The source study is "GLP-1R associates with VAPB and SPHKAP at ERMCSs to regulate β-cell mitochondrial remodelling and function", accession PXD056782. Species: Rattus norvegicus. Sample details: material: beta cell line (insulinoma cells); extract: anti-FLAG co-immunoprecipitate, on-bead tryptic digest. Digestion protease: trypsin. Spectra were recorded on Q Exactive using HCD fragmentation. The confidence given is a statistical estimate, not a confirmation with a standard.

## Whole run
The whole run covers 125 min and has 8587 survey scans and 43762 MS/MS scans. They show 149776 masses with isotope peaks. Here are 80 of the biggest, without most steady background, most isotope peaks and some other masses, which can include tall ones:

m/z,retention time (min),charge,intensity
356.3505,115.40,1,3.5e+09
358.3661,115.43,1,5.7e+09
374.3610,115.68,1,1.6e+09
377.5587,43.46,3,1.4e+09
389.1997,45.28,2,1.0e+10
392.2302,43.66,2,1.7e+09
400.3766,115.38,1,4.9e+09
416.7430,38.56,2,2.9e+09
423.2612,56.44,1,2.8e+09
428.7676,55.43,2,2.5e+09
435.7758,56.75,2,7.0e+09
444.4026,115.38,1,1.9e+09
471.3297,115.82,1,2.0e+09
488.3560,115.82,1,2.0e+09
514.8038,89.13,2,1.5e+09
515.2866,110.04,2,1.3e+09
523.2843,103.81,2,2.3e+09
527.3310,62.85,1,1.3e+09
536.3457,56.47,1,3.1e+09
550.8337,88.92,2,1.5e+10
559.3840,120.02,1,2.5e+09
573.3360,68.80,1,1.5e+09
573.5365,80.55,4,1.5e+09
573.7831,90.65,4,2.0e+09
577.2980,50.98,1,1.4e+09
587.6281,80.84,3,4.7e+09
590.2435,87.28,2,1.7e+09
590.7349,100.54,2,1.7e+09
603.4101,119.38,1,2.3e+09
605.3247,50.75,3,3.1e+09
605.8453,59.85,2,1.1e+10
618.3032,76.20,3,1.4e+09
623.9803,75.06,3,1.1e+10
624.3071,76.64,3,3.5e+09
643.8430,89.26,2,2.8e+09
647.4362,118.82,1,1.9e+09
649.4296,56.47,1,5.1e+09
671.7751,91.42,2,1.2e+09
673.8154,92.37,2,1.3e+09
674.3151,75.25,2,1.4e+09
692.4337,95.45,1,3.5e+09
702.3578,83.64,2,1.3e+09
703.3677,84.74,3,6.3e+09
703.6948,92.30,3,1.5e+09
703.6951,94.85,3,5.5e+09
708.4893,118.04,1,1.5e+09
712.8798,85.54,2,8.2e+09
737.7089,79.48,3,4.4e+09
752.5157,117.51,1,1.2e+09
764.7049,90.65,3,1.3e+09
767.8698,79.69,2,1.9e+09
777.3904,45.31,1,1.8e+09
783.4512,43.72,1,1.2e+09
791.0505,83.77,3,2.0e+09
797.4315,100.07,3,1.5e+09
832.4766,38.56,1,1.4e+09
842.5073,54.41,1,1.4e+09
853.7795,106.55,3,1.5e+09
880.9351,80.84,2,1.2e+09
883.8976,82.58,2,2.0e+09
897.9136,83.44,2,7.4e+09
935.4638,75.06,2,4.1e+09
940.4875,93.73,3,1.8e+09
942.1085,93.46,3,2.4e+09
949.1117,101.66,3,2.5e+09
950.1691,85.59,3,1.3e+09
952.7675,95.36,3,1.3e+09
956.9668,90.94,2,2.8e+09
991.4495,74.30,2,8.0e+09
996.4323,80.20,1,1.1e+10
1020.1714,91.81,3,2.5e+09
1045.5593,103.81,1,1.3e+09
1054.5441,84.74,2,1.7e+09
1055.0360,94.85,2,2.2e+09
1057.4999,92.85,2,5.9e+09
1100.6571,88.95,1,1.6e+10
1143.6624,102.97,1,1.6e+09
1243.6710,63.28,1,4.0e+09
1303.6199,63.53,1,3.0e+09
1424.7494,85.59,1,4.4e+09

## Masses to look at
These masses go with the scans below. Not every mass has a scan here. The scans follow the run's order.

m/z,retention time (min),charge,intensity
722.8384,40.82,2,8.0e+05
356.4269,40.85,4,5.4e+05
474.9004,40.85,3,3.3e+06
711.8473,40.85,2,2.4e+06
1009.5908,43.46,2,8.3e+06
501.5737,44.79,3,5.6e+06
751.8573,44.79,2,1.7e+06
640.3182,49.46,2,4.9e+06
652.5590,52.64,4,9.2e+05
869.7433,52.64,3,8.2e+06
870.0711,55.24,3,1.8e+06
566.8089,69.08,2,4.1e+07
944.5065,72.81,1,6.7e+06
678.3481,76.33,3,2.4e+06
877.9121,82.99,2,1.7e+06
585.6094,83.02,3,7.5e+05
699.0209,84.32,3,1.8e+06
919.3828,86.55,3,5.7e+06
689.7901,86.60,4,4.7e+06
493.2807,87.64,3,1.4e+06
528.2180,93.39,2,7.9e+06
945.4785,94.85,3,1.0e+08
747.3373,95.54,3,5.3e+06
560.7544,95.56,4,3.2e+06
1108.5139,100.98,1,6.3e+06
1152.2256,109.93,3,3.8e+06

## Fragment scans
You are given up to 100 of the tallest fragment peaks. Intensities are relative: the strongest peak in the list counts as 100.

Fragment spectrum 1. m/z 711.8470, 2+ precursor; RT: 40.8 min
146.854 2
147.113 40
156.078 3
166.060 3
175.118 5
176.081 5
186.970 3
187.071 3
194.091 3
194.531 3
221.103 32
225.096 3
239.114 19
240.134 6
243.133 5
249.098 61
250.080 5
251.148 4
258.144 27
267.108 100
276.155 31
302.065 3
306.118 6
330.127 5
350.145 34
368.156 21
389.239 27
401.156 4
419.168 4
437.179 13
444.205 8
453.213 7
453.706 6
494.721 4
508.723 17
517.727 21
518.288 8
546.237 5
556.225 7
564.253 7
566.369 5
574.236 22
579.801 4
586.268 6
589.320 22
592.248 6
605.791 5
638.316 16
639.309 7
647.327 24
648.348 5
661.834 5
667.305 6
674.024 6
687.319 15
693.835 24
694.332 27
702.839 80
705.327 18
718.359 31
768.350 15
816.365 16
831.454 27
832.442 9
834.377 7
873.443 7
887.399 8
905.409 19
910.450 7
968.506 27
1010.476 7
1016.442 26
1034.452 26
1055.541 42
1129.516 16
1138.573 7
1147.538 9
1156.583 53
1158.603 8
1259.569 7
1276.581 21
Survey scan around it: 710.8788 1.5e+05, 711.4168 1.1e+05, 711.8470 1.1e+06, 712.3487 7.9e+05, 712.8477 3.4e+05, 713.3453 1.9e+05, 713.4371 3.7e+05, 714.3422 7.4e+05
Leading candidate: EHTSHLEAELEK 99%
Fragment annotation: b2 (267.108); prec-H2O²⁺ (702.839); b2-H2O (249.098); y10 (1156.583); y9 (1055.541); y1 (147.113); b3-H2O (350.145); y2 (276.155); y6 (718.359); y3 (389.239); y2-H2O (258.144); y7 (831.454); y8 (968.506); b9 (1034.452); b9-H2O (1016.442); y11²⁺ (647.327); y5 (589.320); b5-H2O (574.236); b9²⁺ (517.727); b11 (1276.581); b3 (368.156); a2 (239.114); b8 (905.409); b6 (705.327); b9-H2O²⁺ (508.723); b7-H2O (816.365); b10-H2O (1129.516); y11-H2O²⁺ (638.316); b6-H2O (687.319); b4-H2O (437.179); b10 (1147.538); y4 (518.288); b8-H2O²⁺ (444.205); b8-H2O (887.399); b7 (834.377); b8²⁺ (453.213); a5 (564.253); y10-H2O (1138.573); b5 (592.248); LE internal (243.133); EAE internal (330.127); HL internal (251.148); SH internal (225.096)

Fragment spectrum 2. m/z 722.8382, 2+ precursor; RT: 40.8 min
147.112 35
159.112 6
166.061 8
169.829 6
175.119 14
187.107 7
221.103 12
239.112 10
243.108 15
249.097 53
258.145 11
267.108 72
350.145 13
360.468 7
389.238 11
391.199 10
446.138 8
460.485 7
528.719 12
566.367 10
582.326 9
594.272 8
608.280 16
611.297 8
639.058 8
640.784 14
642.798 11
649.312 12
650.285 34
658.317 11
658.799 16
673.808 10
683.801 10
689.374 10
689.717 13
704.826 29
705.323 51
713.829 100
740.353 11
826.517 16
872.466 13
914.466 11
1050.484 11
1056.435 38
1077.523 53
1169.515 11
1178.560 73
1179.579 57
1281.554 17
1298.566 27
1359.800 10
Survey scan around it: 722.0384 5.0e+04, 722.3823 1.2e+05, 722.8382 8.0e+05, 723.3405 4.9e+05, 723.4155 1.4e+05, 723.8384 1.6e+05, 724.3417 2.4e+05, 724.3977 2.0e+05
Against scan 1, this peptide measures about 21.98 Da heavier. Recurring here: that scan's b2, b6, y1 and y3. Moved by the same mass, divided by the ion's charge: scan 1's b9 to 1056.435, b9²⁺ to 528.719, b10 to 1169.515, b11 to 1298.566, y5 to 611.297.
Leading candidate: EHTSHLEAELEK with a sodium ion in place of a proton (+21.982 Da) (unlocalised) 90%
Fragment annotation: prec-H2O²⁺ (713.829); y10 (1178.560); b2 (267.108); y9 (1077.523); b2-H2O (249.097); b6 (705.323); b9 (1056.435); y1 (147.112); b11 (1298.566); b11-H2O²⁺ (640.784); b3-H2O (350.145); b9²⁺ (528.719); y11-H2O²⁺ (649.312); y6 (740.353); b10 (1169.515); y11²⁺ (658.317); y2-H2O (258.145); y3 (389.238); a2 (239.112); y5-NH3 (594.272); y5 (611.297)

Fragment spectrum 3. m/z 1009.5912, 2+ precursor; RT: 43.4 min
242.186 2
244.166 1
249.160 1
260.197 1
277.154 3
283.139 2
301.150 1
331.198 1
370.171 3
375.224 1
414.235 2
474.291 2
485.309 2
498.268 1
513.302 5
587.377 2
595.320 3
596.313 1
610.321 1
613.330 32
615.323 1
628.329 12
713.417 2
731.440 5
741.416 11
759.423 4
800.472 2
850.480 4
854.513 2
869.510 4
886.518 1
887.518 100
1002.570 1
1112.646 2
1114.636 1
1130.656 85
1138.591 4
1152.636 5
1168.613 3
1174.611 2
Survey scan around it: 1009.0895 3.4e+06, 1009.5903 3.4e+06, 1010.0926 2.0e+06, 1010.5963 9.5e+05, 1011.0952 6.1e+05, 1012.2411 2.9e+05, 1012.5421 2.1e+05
Leading candidate: unassigned

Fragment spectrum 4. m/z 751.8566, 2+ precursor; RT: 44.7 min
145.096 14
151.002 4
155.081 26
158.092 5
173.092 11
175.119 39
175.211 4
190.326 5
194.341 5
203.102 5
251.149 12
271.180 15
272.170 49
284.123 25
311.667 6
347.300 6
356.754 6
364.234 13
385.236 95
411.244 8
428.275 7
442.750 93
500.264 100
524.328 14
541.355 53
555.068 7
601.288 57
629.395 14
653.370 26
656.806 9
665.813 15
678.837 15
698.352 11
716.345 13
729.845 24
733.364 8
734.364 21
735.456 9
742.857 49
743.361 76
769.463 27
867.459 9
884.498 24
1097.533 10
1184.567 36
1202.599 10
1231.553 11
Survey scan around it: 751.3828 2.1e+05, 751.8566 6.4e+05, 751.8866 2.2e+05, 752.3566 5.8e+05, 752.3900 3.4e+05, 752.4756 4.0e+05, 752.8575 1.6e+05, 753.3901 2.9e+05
Leading candidate: ATESDDDVELRPR 99%
Fragment annotation: y8²⁺ (500.264); y6²⁺ (385.236); y7²⁺ (442.750); prec-H2O²⁺ 13C (743.361); y10²⁺ (601.288); y4 (541.355); y2 (272.170); prec-H2O²⁺ (742.857); y1 (175.119); y10-NH3 (1184.567); y6 (769.463); b2-H2O (155.081); y5-NH3 (653.370); b3-H2O (284.123); y7 (884.498); y11²⁺ (665.813); y4-NH3 (524.328); a2 (145.096); y12²⁺ (716.345); b2 (173.092); b11 (1231.553); y9-NH3 (1097.533); y11-H2O²⁺ (656.806); y7-NH3 (867.459); y3-NH3 (411.244); y3 (428.275); y1-NH3 (158.092)

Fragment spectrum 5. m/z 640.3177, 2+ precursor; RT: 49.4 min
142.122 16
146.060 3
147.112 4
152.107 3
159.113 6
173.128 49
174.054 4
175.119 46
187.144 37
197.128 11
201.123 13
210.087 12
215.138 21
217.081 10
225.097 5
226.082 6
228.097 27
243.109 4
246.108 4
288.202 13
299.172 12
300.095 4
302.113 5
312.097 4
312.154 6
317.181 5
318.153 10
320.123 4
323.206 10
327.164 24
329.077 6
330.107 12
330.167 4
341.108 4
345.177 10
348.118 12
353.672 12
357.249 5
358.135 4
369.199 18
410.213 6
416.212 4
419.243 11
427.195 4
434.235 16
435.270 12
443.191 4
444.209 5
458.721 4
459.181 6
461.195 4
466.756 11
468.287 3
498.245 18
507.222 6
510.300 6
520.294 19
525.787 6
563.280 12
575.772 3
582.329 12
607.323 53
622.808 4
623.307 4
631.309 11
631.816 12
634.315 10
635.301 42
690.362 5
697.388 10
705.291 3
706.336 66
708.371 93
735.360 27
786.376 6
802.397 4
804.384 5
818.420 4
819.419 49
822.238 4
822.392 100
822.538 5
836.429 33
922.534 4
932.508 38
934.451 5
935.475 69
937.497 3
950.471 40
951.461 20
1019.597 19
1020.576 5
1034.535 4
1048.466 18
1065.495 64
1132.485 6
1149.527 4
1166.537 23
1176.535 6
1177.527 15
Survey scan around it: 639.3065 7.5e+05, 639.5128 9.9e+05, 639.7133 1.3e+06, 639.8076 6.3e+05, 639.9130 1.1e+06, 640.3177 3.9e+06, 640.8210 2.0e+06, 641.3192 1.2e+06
Leading candidate: LTDNQTSTMIR 99%
Fragment annotation: y6 (708.371); y9 (1065.495); y5 (607.323); y1 (175.119); y8 (950.471); a2 (187.144); y7 (836.429); y10 (1166.537); b2 (215.138); y4 (520.294); y9-NH3 (1048.466); y2 (288.202); prec-H2O²⁺ 13C (631.816); prec-H2O²⁺ (631.309); b2-H2O (197.128); y3 (419.243); TDNQ internal (459.181); b3-H2O (312.154); y6-H2O (690.362); b4 (444.209); y10-NH3 (1149.527); b3 (330.167); y7-H2O (818.420); a4 (416.212); DNQ internal (358.135)

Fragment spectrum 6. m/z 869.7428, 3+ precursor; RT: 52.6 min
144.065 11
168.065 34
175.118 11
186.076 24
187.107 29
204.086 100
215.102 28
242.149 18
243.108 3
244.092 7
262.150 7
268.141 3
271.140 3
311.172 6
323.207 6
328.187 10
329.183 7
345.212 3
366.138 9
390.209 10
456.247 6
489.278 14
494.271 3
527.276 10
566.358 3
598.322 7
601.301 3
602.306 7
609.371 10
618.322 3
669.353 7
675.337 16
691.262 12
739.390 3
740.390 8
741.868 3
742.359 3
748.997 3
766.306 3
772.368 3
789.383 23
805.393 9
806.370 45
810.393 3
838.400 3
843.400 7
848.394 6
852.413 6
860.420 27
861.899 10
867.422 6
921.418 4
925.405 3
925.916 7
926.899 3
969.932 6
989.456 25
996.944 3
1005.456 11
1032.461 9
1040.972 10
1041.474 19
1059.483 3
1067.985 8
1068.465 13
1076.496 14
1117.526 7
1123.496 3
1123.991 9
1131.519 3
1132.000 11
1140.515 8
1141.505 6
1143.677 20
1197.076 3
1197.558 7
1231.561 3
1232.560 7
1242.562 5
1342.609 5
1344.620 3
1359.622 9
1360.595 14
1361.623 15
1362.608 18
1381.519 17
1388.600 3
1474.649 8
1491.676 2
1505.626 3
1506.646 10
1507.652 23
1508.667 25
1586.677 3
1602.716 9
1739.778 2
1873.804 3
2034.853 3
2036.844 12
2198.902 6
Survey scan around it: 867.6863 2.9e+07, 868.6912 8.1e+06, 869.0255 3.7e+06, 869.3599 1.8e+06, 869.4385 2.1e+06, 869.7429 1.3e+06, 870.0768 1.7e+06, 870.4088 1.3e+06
Leading candidate: DVLQAAAAQHQDQNQEANGEVQSR 99%
Fragment annotation: a2 (187.107); b2 (215.102); y8 (860.420); y9 (989.456); y7 (789.383); y19²⁺ 13C (1041.474); y6 (675.337); y20²⁺ (1076.496); y4 (489.278); y18²⁺ (1005.456); y1 (175.118); y21-NH3²⁺ (1132.000); b5 (527.276); b3 (328.187); y3 (390.209); y19²⁺ (1040.972); y19-NH3²⁺ (1032.461); y12 (1359.622); y14 (1602.716); y13 (1474.649); y21²⁺ (1140.515); b8 (740.390); y20-NH3²⁺ (1067.985); y8-NH3 (843.400); y2 (262.150); b6 (598.322); b7 (669.353); y16-NH3²⁺ (925.916); y10 (1117.526); b4 (456.247); y17²⁺ (969.932); y12-NH3 (1342.609); y11 (1231.561); y5-NH3 (601.301); y18-NH3²⁺ (996.944); y5 (618.322); y16-H2O²⁺ (925.405); y7-NH3 (772.368); y22²⁺ (1197.076); y21-H2O²⁺ (1131.519); QAA internal (271.140); ANG internal (243.108); y15 (1739.778)

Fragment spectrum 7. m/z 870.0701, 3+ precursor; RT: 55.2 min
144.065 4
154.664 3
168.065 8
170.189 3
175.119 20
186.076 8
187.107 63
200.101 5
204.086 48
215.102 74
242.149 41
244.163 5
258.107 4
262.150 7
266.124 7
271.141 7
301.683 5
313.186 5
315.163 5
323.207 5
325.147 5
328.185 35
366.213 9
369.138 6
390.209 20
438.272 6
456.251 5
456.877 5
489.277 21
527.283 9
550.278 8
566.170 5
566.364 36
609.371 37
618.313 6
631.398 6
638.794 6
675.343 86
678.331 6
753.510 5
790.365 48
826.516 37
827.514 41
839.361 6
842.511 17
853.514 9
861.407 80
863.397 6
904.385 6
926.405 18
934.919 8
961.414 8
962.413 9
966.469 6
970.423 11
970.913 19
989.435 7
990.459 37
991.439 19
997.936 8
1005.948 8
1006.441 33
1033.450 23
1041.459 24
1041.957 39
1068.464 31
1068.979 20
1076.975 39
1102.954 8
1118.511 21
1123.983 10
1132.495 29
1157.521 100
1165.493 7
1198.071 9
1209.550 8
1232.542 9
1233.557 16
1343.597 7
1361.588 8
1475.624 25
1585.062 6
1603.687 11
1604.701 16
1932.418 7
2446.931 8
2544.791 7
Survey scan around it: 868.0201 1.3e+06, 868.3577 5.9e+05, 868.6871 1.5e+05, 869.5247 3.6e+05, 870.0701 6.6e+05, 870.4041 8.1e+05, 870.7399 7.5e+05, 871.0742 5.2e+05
Compared with scan 6, the neutral mass is about 0.98 Da heavier. Recurring here: that scan's b4, b5, y1, y2, y3, y4, y5 and y6. Moved by the same mass: scan 6's y7 to 790.365, y8 to 861.407, y9 to 990.459, y10 to 1118.511, y11 to 1232.542.
Leading candidate: DVLQAAAAQHQDQNQEAN[+0.9840]GEVQSR 99%
Fragment annotation: y6 (675.343); y8 (861.407); b2 (215.102); a2 (187.107); y7 (790.365); LQ internal (242.149); y20²⁺ (1076.975); y19²⁺ 13C (1041.957); y9 (990.459); b3 (328.185); y20-NH3²⁺ (1068.464); y21-NH3²⁺ (1132.495); y13 (1475.624); y19²⁺ (1041.459); y10 (1118.511); y4 (489.277); y3 (390.209); y1 (175.119); y16-NH3²⁺ (926.405); y14 13C (1604.701); y14 (1603.687); y17²⁺ (970.423); b5 (527.283); y11 (1232.542); y18²⁺ (1005.948); y16²⁺ (934.919); y17-H2O²⁺ (961.414); y2 (262.150); QAA internal (271.141); y12-NH3 (1343.597); QH internal (266.124); y5 (618.313); LQA internal (313.186); b4 (456.251); QA internal (200.101); QE internal (258.107)

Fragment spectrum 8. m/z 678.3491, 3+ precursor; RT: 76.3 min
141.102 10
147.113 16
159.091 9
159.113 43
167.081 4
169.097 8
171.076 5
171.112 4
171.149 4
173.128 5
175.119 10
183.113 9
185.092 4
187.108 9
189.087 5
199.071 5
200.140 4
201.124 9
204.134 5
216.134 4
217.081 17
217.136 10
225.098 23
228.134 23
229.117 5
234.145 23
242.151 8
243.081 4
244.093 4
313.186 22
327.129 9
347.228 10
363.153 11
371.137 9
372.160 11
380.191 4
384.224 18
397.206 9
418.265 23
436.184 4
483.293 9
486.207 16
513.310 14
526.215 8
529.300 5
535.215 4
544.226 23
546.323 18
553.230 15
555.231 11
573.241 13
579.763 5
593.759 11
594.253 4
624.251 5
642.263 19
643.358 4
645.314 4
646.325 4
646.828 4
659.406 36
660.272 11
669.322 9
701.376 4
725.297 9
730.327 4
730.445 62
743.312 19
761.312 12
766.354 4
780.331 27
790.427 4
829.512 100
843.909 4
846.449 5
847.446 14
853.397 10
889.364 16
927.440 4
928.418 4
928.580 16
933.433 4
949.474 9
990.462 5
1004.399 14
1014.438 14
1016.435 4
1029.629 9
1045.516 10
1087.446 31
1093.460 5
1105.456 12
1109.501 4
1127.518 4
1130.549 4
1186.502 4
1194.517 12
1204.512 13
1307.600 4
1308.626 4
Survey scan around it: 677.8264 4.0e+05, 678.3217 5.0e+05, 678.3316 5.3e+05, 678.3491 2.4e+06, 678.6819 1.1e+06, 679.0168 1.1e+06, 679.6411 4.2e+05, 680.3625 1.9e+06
Leading candidate: SHGGFSSTQDTVVALQALSK 99%
Fragment annotation: y8 (829.512); y7 (730.445); y6 (659.406); b11-H2O (1087.446); b11-H2O²⁺ (544.226); b2 (225.098); y4 (418.265); y2 (234.145); ALQ internal (313.186); b8-H2O (743.312); b7-H2O (642.263); ALQA internal (384.224); y5 (546.323); DT internal (217.081); b5 (486.207); y9 (928.580); y1 (147.113); b11²⁺ (553.230); b10 (1004.399); b12 (1204.512); b6 (573.241); b8 (761.312); b11 (1105.456); b12-H2O²⁺ (593.759); b8-H2O²⁺ (372.160); b7 (660.272); b6-H2O (555.231); y3 (347.228); y10 (1029.629); y4-NH3²⁺ (201.124); LQ internal (242.151); DT-H2O internal (199.071); y5-NH3 (529.300); ST internal (189.087); ST-H2O internal (171.076); QD internal (244.093); b9-H2O²⁺ (436.184); VA internal (171.112); b12-H2O (1186.502); b17²⁺ (843.909); b12-NH3²⁺ (594.253); y2-H2O (216.134)

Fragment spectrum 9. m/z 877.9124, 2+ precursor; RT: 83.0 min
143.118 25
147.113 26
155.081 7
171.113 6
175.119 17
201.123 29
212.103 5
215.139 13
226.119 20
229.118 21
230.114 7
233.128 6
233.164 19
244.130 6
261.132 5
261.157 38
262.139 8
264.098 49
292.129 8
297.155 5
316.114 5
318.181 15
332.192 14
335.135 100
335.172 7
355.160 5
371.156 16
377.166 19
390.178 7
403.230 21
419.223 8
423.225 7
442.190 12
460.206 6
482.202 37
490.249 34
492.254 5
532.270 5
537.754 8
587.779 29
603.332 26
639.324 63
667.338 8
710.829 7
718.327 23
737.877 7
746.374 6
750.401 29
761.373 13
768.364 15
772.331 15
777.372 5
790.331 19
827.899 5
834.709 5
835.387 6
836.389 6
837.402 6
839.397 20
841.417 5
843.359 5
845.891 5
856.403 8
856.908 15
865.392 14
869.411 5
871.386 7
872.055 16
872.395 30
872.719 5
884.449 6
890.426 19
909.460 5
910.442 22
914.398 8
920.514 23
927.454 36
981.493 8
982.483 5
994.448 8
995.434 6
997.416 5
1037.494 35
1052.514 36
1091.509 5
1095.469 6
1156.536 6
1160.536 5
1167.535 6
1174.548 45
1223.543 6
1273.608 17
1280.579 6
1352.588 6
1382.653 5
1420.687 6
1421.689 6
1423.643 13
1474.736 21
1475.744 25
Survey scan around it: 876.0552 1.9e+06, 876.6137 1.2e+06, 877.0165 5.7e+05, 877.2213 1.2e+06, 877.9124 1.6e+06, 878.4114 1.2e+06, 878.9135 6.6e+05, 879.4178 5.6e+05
Leading candidate: [+43.0058]-GYAFVHFETQEAANK 90%
Fragment annotation: b3 (335.135); b2 (264.098); y10 (1174.548); y2 (261.157); b4 (482.202); y9 (1037.494); y8-H2O (872.395); y10²⁺ (587.779); y1 (147.113); b6 (718.327); y4 (403.230); y8 (890.426); y11 (1273.608); AFV internal (318.181); y3 (332.192); b7 (865.392); y7 (761.373); b12 (1423.643); b8 (994.448); y12 13C (1421.689); y2-NH3 (244.130); a7 (837.402); y12 (1420.687); b11 (1352.588); b10 (1223.543); y13²⁺ (746.374); y10-H2O (1156.536); b9 (1095.469); prec-NH3²⁺ (869.411); y14²⁺ (827.899); y5 (532.270)

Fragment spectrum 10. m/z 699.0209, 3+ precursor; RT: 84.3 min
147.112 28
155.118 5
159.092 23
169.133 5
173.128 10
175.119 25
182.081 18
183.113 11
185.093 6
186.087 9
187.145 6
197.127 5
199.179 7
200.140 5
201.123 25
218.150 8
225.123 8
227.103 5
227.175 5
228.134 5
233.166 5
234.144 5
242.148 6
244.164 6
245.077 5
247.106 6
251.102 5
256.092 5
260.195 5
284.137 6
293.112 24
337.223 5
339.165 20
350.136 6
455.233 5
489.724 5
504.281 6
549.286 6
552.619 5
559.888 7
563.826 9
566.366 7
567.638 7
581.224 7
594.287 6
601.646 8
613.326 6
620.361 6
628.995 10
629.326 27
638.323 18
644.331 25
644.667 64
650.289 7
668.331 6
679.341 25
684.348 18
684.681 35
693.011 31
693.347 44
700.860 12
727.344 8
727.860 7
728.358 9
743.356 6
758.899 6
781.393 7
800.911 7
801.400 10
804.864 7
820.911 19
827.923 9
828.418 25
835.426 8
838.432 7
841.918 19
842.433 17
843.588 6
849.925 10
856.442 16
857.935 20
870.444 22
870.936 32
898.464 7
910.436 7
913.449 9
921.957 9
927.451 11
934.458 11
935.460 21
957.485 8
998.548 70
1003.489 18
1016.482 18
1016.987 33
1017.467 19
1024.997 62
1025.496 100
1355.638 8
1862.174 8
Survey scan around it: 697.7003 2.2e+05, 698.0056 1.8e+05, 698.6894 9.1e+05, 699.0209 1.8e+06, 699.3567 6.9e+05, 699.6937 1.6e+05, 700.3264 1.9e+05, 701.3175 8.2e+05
Leading candidate: no peptide assigned

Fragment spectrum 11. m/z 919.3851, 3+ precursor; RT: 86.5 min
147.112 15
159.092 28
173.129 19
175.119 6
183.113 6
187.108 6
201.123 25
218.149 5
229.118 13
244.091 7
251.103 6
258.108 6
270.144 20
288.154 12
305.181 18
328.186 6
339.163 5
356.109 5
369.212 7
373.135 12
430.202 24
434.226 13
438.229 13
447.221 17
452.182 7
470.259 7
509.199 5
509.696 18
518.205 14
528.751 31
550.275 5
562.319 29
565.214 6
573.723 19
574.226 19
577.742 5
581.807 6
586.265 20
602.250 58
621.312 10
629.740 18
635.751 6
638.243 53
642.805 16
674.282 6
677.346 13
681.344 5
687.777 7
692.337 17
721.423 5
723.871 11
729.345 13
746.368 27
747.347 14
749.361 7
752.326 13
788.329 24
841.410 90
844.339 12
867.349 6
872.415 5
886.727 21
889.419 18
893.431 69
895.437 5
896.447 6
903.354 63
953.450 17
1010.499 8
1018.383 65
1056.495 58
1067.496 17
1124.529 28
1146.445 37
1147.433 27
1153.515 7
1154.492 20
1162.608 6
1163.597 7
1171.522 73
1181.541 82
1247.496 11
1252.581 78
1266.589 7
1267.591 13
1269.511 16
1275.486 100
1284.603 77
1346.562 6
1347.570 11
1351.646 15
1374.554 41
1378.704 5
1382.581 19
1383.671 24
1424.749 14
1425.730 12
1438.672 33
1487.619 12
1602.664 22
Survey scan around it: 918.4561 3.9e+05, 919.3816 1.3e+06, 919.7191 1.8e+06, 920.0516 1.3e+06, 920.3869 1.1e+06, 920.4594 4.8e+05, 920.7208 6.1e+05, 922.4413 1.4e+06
Leading candidate: GRTDGDWDDQEVLDYFS[+79.9663]DKESAK 99%
Fragment annotation: b11 (1275.486); y11-H3PO4 (1284.603); y10-H3PO4 (1171.522); y8-H3PO4 (893.431); b9 (1018.383); b8 (903.354); y9-H3PO4 (1056.495); b6 (602.250); b11²⁺ (638.243); b12 (1374.554); b10 (1146.445); y9-H3PO4²⁺ (528.751); y5 (562.319); imm W (159.092); y7-H3PO4 (746.368); y2-NH3 (201.123); b7 (788.329); y12-H3PO4 (1383.671); b4 (430.202); b14 (1602.664); prec-H3PO4³⁺ (886.727); y10-H3PO4²⁺ (586.265); y9 (1154.492); y11 (1382.581); b10²⁺ 13C (574.226); b10²⁺ (573.723); y3 (305.181); b11-NH3²⁺ (629.740); b9²⁺ (509.696); y8-H3PO4²⁺ (447.221); y12-H3PO4²⁺ (692.337); y10 (1269.511); y11-H3PO4²⁺ (642.805); y1 (147.112); EV internal (229.118); y4 (434.226); y6 (677.346); y3-NH3 (288.154); b13 (1487.619); y7 (844.339); DQE internal (373.135); a11 (1247.496); DQ internal (244.091); b12²⁺ (687.777); QEVL internal (470.259); b8²⁺ (452.182); QE internal (258.108); b10-NH3²⁺ (565.214); VLD internal (328.186); a12 (1346.562); y2 (218.149); y9²⁺ (577.742)

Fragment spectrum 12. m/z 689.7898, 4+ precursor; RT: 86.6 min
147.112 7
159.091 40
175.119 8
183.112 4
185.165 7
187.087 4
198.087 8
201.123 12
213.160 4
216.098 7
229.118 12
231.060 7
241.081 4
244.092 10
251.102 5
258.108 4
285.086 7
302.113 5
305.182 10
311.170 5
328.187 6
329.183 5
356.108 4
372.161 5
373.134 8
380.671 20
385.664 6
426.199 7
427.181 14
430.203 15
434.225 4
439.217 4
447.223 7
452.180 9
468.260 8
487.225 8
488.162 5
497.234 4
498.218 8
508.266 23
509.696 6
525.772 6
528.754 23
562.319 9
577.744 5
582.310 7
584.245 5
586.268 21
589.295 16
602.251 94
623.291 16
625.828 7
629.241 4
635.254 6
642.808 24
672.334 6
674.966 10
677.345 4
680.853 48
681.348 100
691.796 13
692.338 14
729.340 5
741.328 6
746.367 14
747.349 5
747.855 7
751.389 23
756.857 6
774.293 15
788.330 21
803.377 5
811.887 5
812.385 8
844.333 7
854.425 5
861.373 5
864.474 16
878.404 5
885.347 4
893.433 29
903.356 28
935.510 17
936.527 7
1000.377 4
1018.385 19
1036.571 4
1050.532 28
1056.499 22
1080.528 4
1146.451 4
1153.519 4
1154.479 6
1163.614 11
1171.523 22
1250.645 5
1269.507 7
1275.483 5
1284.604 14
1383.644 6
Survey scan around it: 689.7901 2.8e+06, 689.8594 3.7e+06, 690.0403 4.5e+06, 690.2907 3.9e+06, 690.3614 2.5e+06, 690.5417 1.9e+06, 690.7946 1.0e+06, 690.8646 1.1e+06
The same neutral mass as scan 11, in a different charge state and at about the same time. Recurring here: that scan's y1, y3, y4, y5, y6, y9, y9²⁺ and y10.
Leading candidate: GRTDGDWDDQEVLDYFS[+79.9663]DKESAK 99%
Fragment annotation: b6 (602.251); imm W (159.091); y8-H3PO4 (893.433); b8 (903.356); y11-H3PO4²⁺ (642.808); y9-H3PO4²⁺ (528.754); y10-H3PO4 (1171.523); y9-H3PO4 (1056.499); b7 (788.330); y10-H3PO4²⁺ (586.268); b9 (1018.385); b4 (430.203); y11-H3PO4 (1284.604); y7-H3PO4 (746.367); y12-H3PO4²⁺ (692.338); y11²⁺ (691.796); y2-NH3 (201.123); EV internal (229.118); DQ internal (244.092); y3 (305.182); b8²⁺ (452.180); y5 (562.319); b5 (487.225); DQE internal (373.134); VL-CO internal (185.165); y10 (1269.507); DD internal (231.060); DQ-CO internal (216.098); y1 (147.112); y8-H3PO4²⁺ (447.223); b7-H2O²⁺ (385.664); y13-H3PO4²⁺ (756.857); y9 (1154.479); y12²⁺ (741.328); VLD internal (328.187); y10²⁺ (635.254); b9²⁺ (509.696); b6-H2O (584.245); y15-H3PO4²⁺ (878.404); DW internal (302.113); y9²⁺ (577.744); b11 (1275.483); y14-NH3²⁺ (861.373); DDQE internal (488.162); y4 (434.225); b10 (1146.451); QE internal (258.108); y6 (677.345); VL internal (213.160); b11-H2O²⁺ (629.241); b8-H2O (885.347); b9-H2O (1000.377)

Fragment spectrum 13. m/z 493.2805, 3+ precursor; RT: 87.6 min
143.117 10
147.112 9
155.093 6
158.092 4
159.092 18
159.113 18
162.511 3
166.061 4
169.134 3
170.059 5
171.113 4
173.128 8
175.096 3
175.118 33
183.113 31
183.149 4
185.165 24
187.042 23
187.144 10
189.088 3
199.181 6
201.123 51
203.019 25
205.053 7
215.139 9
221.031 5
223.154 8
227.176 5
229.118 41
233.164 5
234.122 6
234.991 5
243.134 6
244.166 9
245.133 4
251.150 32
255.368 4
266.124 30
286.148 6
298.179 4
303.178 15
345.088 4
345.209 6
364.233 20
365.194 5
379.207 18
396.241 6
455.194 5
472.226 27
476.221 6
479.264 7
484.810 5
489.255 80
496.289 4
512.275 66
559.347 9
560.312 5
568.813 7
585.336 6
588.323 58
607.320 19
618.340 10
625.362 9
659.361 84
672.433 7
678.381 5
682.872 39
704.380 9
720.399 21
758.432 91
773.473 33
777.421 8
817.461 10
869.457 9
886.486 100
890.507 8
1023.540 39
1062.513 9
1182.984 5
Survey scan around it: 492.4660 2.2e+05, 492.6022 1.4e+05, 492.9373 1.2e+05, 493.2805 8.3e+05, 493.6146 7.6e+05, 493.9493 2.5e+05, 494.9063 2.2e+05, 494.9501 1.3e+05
Leading candidate: LDILHQVAVWQR 99%
Fragment annotation: y7 (886.486); y6 (758.432); y5 (659.361); y3 (489.255); y8²⁺ (512.275); y4 (588.323); a2 (201.123); b2 (229.118); y8 (1023.540); y11²⁺ (682.872); y1 (175.118); LH internal (251.150); HQ internal (266.124); y3-NH3 (472.226); b6 (720.399); ILH internal (364.233); imm W (159.092); LHQ internal (379.207); y2 (303.178); VA-CO internal (143.117); y7-NH3 (869.457); y10²⁺ (625.362); LH-CO internal (223.154); b8 (890.507); y9²⁺ (568.813); DILH internal (479.264); y2-NH3 (286.148); IL-CO internal (199.181); IL internal (227.176); y9-NH3²⁺ (560.312); HQV internal (365.194); y3²⁺ (245.133); VA internal (171.113); y1-NH3 (158.092)

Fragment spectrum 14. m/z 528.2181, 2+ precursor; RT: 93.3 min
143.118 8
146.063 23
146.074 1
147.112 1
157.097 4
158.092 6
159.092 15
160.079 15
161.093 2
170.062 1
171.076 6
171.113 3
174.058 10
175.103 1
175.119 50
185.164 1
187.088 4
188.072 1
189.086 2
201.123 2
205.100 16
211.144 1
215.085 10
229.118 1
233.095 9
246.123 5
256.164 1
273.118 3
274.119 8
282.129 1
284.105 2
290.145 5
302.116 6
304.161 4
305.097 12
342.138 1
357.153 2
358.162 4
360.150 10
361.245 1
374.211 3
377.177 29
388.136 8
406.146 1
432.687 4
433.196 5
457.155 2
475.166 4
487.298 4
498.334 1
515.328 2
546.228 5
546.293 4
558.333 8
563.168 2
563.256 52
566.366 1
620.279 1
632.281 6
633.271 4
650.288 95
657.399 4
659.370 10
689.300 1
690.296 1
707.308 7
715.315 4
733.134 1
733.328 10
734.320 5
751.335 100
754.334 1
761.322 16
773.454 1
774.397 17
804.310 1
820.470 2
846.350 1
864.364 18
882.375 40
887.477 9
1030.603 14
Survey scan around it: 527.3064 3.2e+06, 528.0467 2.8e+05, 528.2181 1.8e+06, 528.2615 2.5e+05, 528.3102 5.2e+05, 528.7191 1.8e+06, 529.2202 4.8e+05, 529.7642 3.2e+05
Leading candidate: [+42.0106]-MMTSWSDR 99%
Fragment annotation: y6 (751.335); y5 (650.288); y4 (563.256); y1 (175.119); y7 (882.375); y3 (377.177); a1 (146.063); y7-H2O (864.364); MT-CO internal (205.100); imm W (159.092); b2 (305.097); b1 (174.058); y6-H2O (733.328); MT-H2O internal (215.085); y3-NH3 (360.150); MT internal (233.095); SW internal (274.119); b3-H2O (388.136); y1-NH3 (158.092); TS-H2O internal (171.076); y5-H2O (632.281); y2 (290.145); SW-CO internal (246.123); y4-NH3 (546.228); b4-H2O (475.166); y7-H2O²⁺ (432.687); y2-NH3 (273.118); TS internal (189.086); TS-CO internal (161.093); b3 (406.146); y4²⁺ (282.129)

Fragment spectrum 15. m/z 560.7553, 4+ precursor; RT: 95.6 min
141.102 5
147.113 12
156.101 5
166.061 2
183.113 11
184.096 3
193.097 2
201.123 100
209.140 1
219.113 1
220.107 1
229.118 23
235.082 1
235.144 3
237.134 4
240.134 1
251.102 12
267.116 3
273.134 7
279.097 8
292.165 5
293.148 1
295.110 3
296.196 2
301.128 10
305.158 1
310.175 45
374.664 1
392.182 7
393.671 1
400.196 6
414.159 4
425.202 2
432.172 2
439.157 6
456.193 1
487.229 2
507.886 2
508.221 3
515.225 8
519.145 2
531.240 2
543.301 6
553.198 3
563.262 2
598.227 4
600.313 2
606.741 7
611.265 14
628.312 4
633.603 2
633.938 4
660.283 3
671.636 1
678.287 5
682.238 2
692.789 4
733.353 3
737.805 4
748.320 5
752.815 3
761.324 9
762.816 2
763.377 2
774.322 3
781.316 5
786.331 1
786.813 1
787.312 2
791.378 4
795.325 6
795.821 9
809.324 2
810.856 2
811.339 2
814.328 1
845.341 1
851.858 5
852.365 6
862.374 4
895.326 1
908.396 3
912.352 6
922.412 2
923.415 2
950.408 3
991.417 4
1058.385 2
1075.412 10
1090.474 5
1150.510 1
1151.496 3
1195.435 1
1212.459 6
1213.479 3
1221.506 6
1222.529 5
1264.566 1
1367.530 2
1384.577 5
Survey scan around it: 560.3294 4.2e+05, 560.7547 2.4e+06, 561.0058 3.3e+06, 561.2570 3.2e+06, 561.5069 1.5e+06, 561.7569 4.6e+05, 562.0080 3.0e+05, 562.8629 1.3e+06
Leading candidate: DLIDYVHYMVENHGEDYK 99%
Fragment annotation: a2 (201.123); y2 (310.175); b2 (229.118); y5 (611.265); DY-CO internal (251.102); y1 (147.113); HY internal (301.128); y12²⁺ (761.324); DY internal (279.097); DYVH internal (515.225); IDY internal (392.182); HY-CO internal (273.134); YVH internal (400.196); y10 (1221.506); HGED internal (439.157); y11 (1384.577); y6 (748.320); y2-H2O (292.165); y9 (1090.474); VH internal (237.134); y11²⁺ (692.789); y8 (991.417); y7 (862.374); y15³⁺ 13C (633.938); y12-NH3²⁺ (752.815); YM internal (295.110); YM-CO internal (267.116); b15²⁺ (908.396); y12³⁺ 13C (508.221); y15³⁺ (633.603); y13²⁺ (810.856); HYM internal (432.172); y3 (425.202); VHYM internal (531.240); y12³⁺ (507.886); YVHY internal (563.262); y2-NH3 (293.148); y6²⁺ (374.664); VH-CO internal (209.140); b9 (1150.510); y7-NH3 (845.341)

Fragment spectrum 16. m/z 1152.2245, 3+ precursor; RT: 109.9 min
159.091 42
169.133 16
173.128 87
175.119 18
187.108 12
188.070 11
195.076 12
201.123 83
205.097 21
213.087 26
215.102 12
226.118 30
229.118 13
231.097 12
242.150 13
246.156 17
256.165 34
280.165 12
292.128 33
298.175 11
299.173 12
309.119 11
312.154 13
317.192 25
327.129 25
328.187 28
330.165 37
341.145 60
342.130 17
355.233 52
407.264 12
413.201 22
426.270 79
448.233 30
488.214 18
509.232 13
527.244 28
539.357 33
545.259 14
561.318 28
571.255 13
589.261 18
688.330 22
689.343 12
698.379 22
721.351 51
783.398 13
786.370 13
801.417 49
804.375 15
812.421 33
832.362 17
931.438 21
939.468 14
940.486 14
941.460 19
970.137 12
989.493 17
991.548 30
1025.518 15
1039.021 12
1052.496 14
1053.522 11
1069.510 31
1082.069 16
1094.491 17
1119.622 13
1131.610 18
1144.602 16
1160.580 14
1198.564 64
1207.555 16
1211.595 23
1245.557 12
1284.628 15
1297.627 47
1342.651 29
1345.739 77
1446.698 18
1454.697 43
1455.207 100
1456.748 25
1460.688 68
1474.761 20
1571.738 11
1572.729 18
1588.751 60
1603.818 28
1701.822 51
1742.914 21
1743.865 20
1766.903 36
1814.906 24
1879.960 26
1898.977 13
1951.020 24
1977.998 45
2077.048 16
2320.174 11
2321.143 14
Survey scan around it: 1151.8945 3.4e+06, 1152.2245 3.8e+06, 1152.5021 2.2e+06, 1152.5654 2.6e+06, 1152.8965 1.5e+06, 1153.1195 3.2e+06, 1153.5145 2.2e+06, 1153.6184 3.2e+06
Leading candidate: TVETNPQDFTGWVYLLQYVEQENHLMAAR isolated at M+2 95%
Fragment annotation: y24²⁺ 13C (1455.207); a2 (173.128); b2 (201.123); y12 (1460.688); y10 (1198.564); PQD internal (341.145); y13 (1588.751); LLQ internal (355.233); y14 (1701.822); y11 (1297.627); y16 (1977.998); y24²⁺ (1454.697); imm W (159.091); b3 (330.165); QY internal (292.128); y7 (812.421); y9 (1069.510); PQ internal (226.118); y4 (448.233); y5 (561.318); b5-H2O (527.244); ET-H2O internal (213.087); y3 (317.192); y15 (1814.906); y6 (698.379); b4-H2O (413.201); y8 (941.460); y1 (175.119); b24²⁺ (1446.698); PQDF internal (488.214); y13-NH3 13C (1572.729); PQDFT internal (589.261); y16²⁺ (989.493); y2 (246.156); y17 (2077.048); y21²⁺ (1284.628); y19²⁺ (1160.580); b5 (545.259); y9-NH3 (1052.496); y13-NH3²⁺ (786.370); LQ internal (242.150); VE internal (229.118); b3-H2O (312.154); y17²⁺ (1039.021); ET internal (231.097); y19 (2320.174); y13-NH3 (1571.738)

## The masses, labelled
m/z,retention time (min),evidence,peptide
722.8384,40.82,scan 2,"EHTSHLEAELEK plus a sodium ion in place of a proton (+21.982 Da), site not determined"
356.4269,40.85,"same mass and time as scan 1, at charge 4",EHTSHLEAELEK
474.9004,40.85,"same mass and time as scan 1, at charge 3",EHTSHLEAELEK
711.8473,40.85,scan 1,EHTSHLEAELEK
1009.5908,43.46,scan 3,unassigned
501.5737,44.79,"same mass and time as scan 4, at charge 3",ATESDDDVELRPR
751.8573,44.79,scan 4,ATESDDDVELRPR
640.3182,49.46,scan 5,LTDNQTSTMIR
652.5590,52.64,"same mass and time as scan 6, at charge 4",DVLQAAAAQHQDQNQEANGEVQSR
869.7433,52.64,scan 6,DVLQAAAAQHQDQNQEANGEVQSR
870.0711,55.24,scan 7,DVLQAAAAQHQDQNQEAN[+0.9840]GEVQSR
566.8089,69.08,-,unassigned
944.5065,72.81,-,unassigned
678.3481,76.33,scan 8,SHGGFSSTQDTVVALQALSK
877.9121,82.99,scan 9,[+43.0058]-GYAFVHFETQEAANK
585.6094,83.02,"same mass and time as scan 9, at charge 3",[+43.0058]-GYAFVHFETQEAANK
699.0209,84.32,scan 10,unassigned
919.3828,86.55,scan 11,GRTDGDWDDQEVLDYFS[+79.9663]DKESAK
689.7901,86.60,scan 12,GRTDGDWDDQEVLDYFS[+79.9663]DKESAK
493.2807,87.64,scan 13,LDILHQVAVWQR
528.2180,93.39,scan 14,[+42.0106]-MMTSWSDR
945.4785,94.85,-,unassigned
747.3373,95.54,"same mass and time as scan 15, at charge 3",DLIDYVHYMVENHGEDYK
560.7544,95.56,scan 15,DLIDYVHYMVENHGEDYK
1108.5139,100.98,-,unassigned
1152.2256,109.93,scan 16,TVETNPQDFTGWVYLLQYVEQENHLMAAR isolated at M+2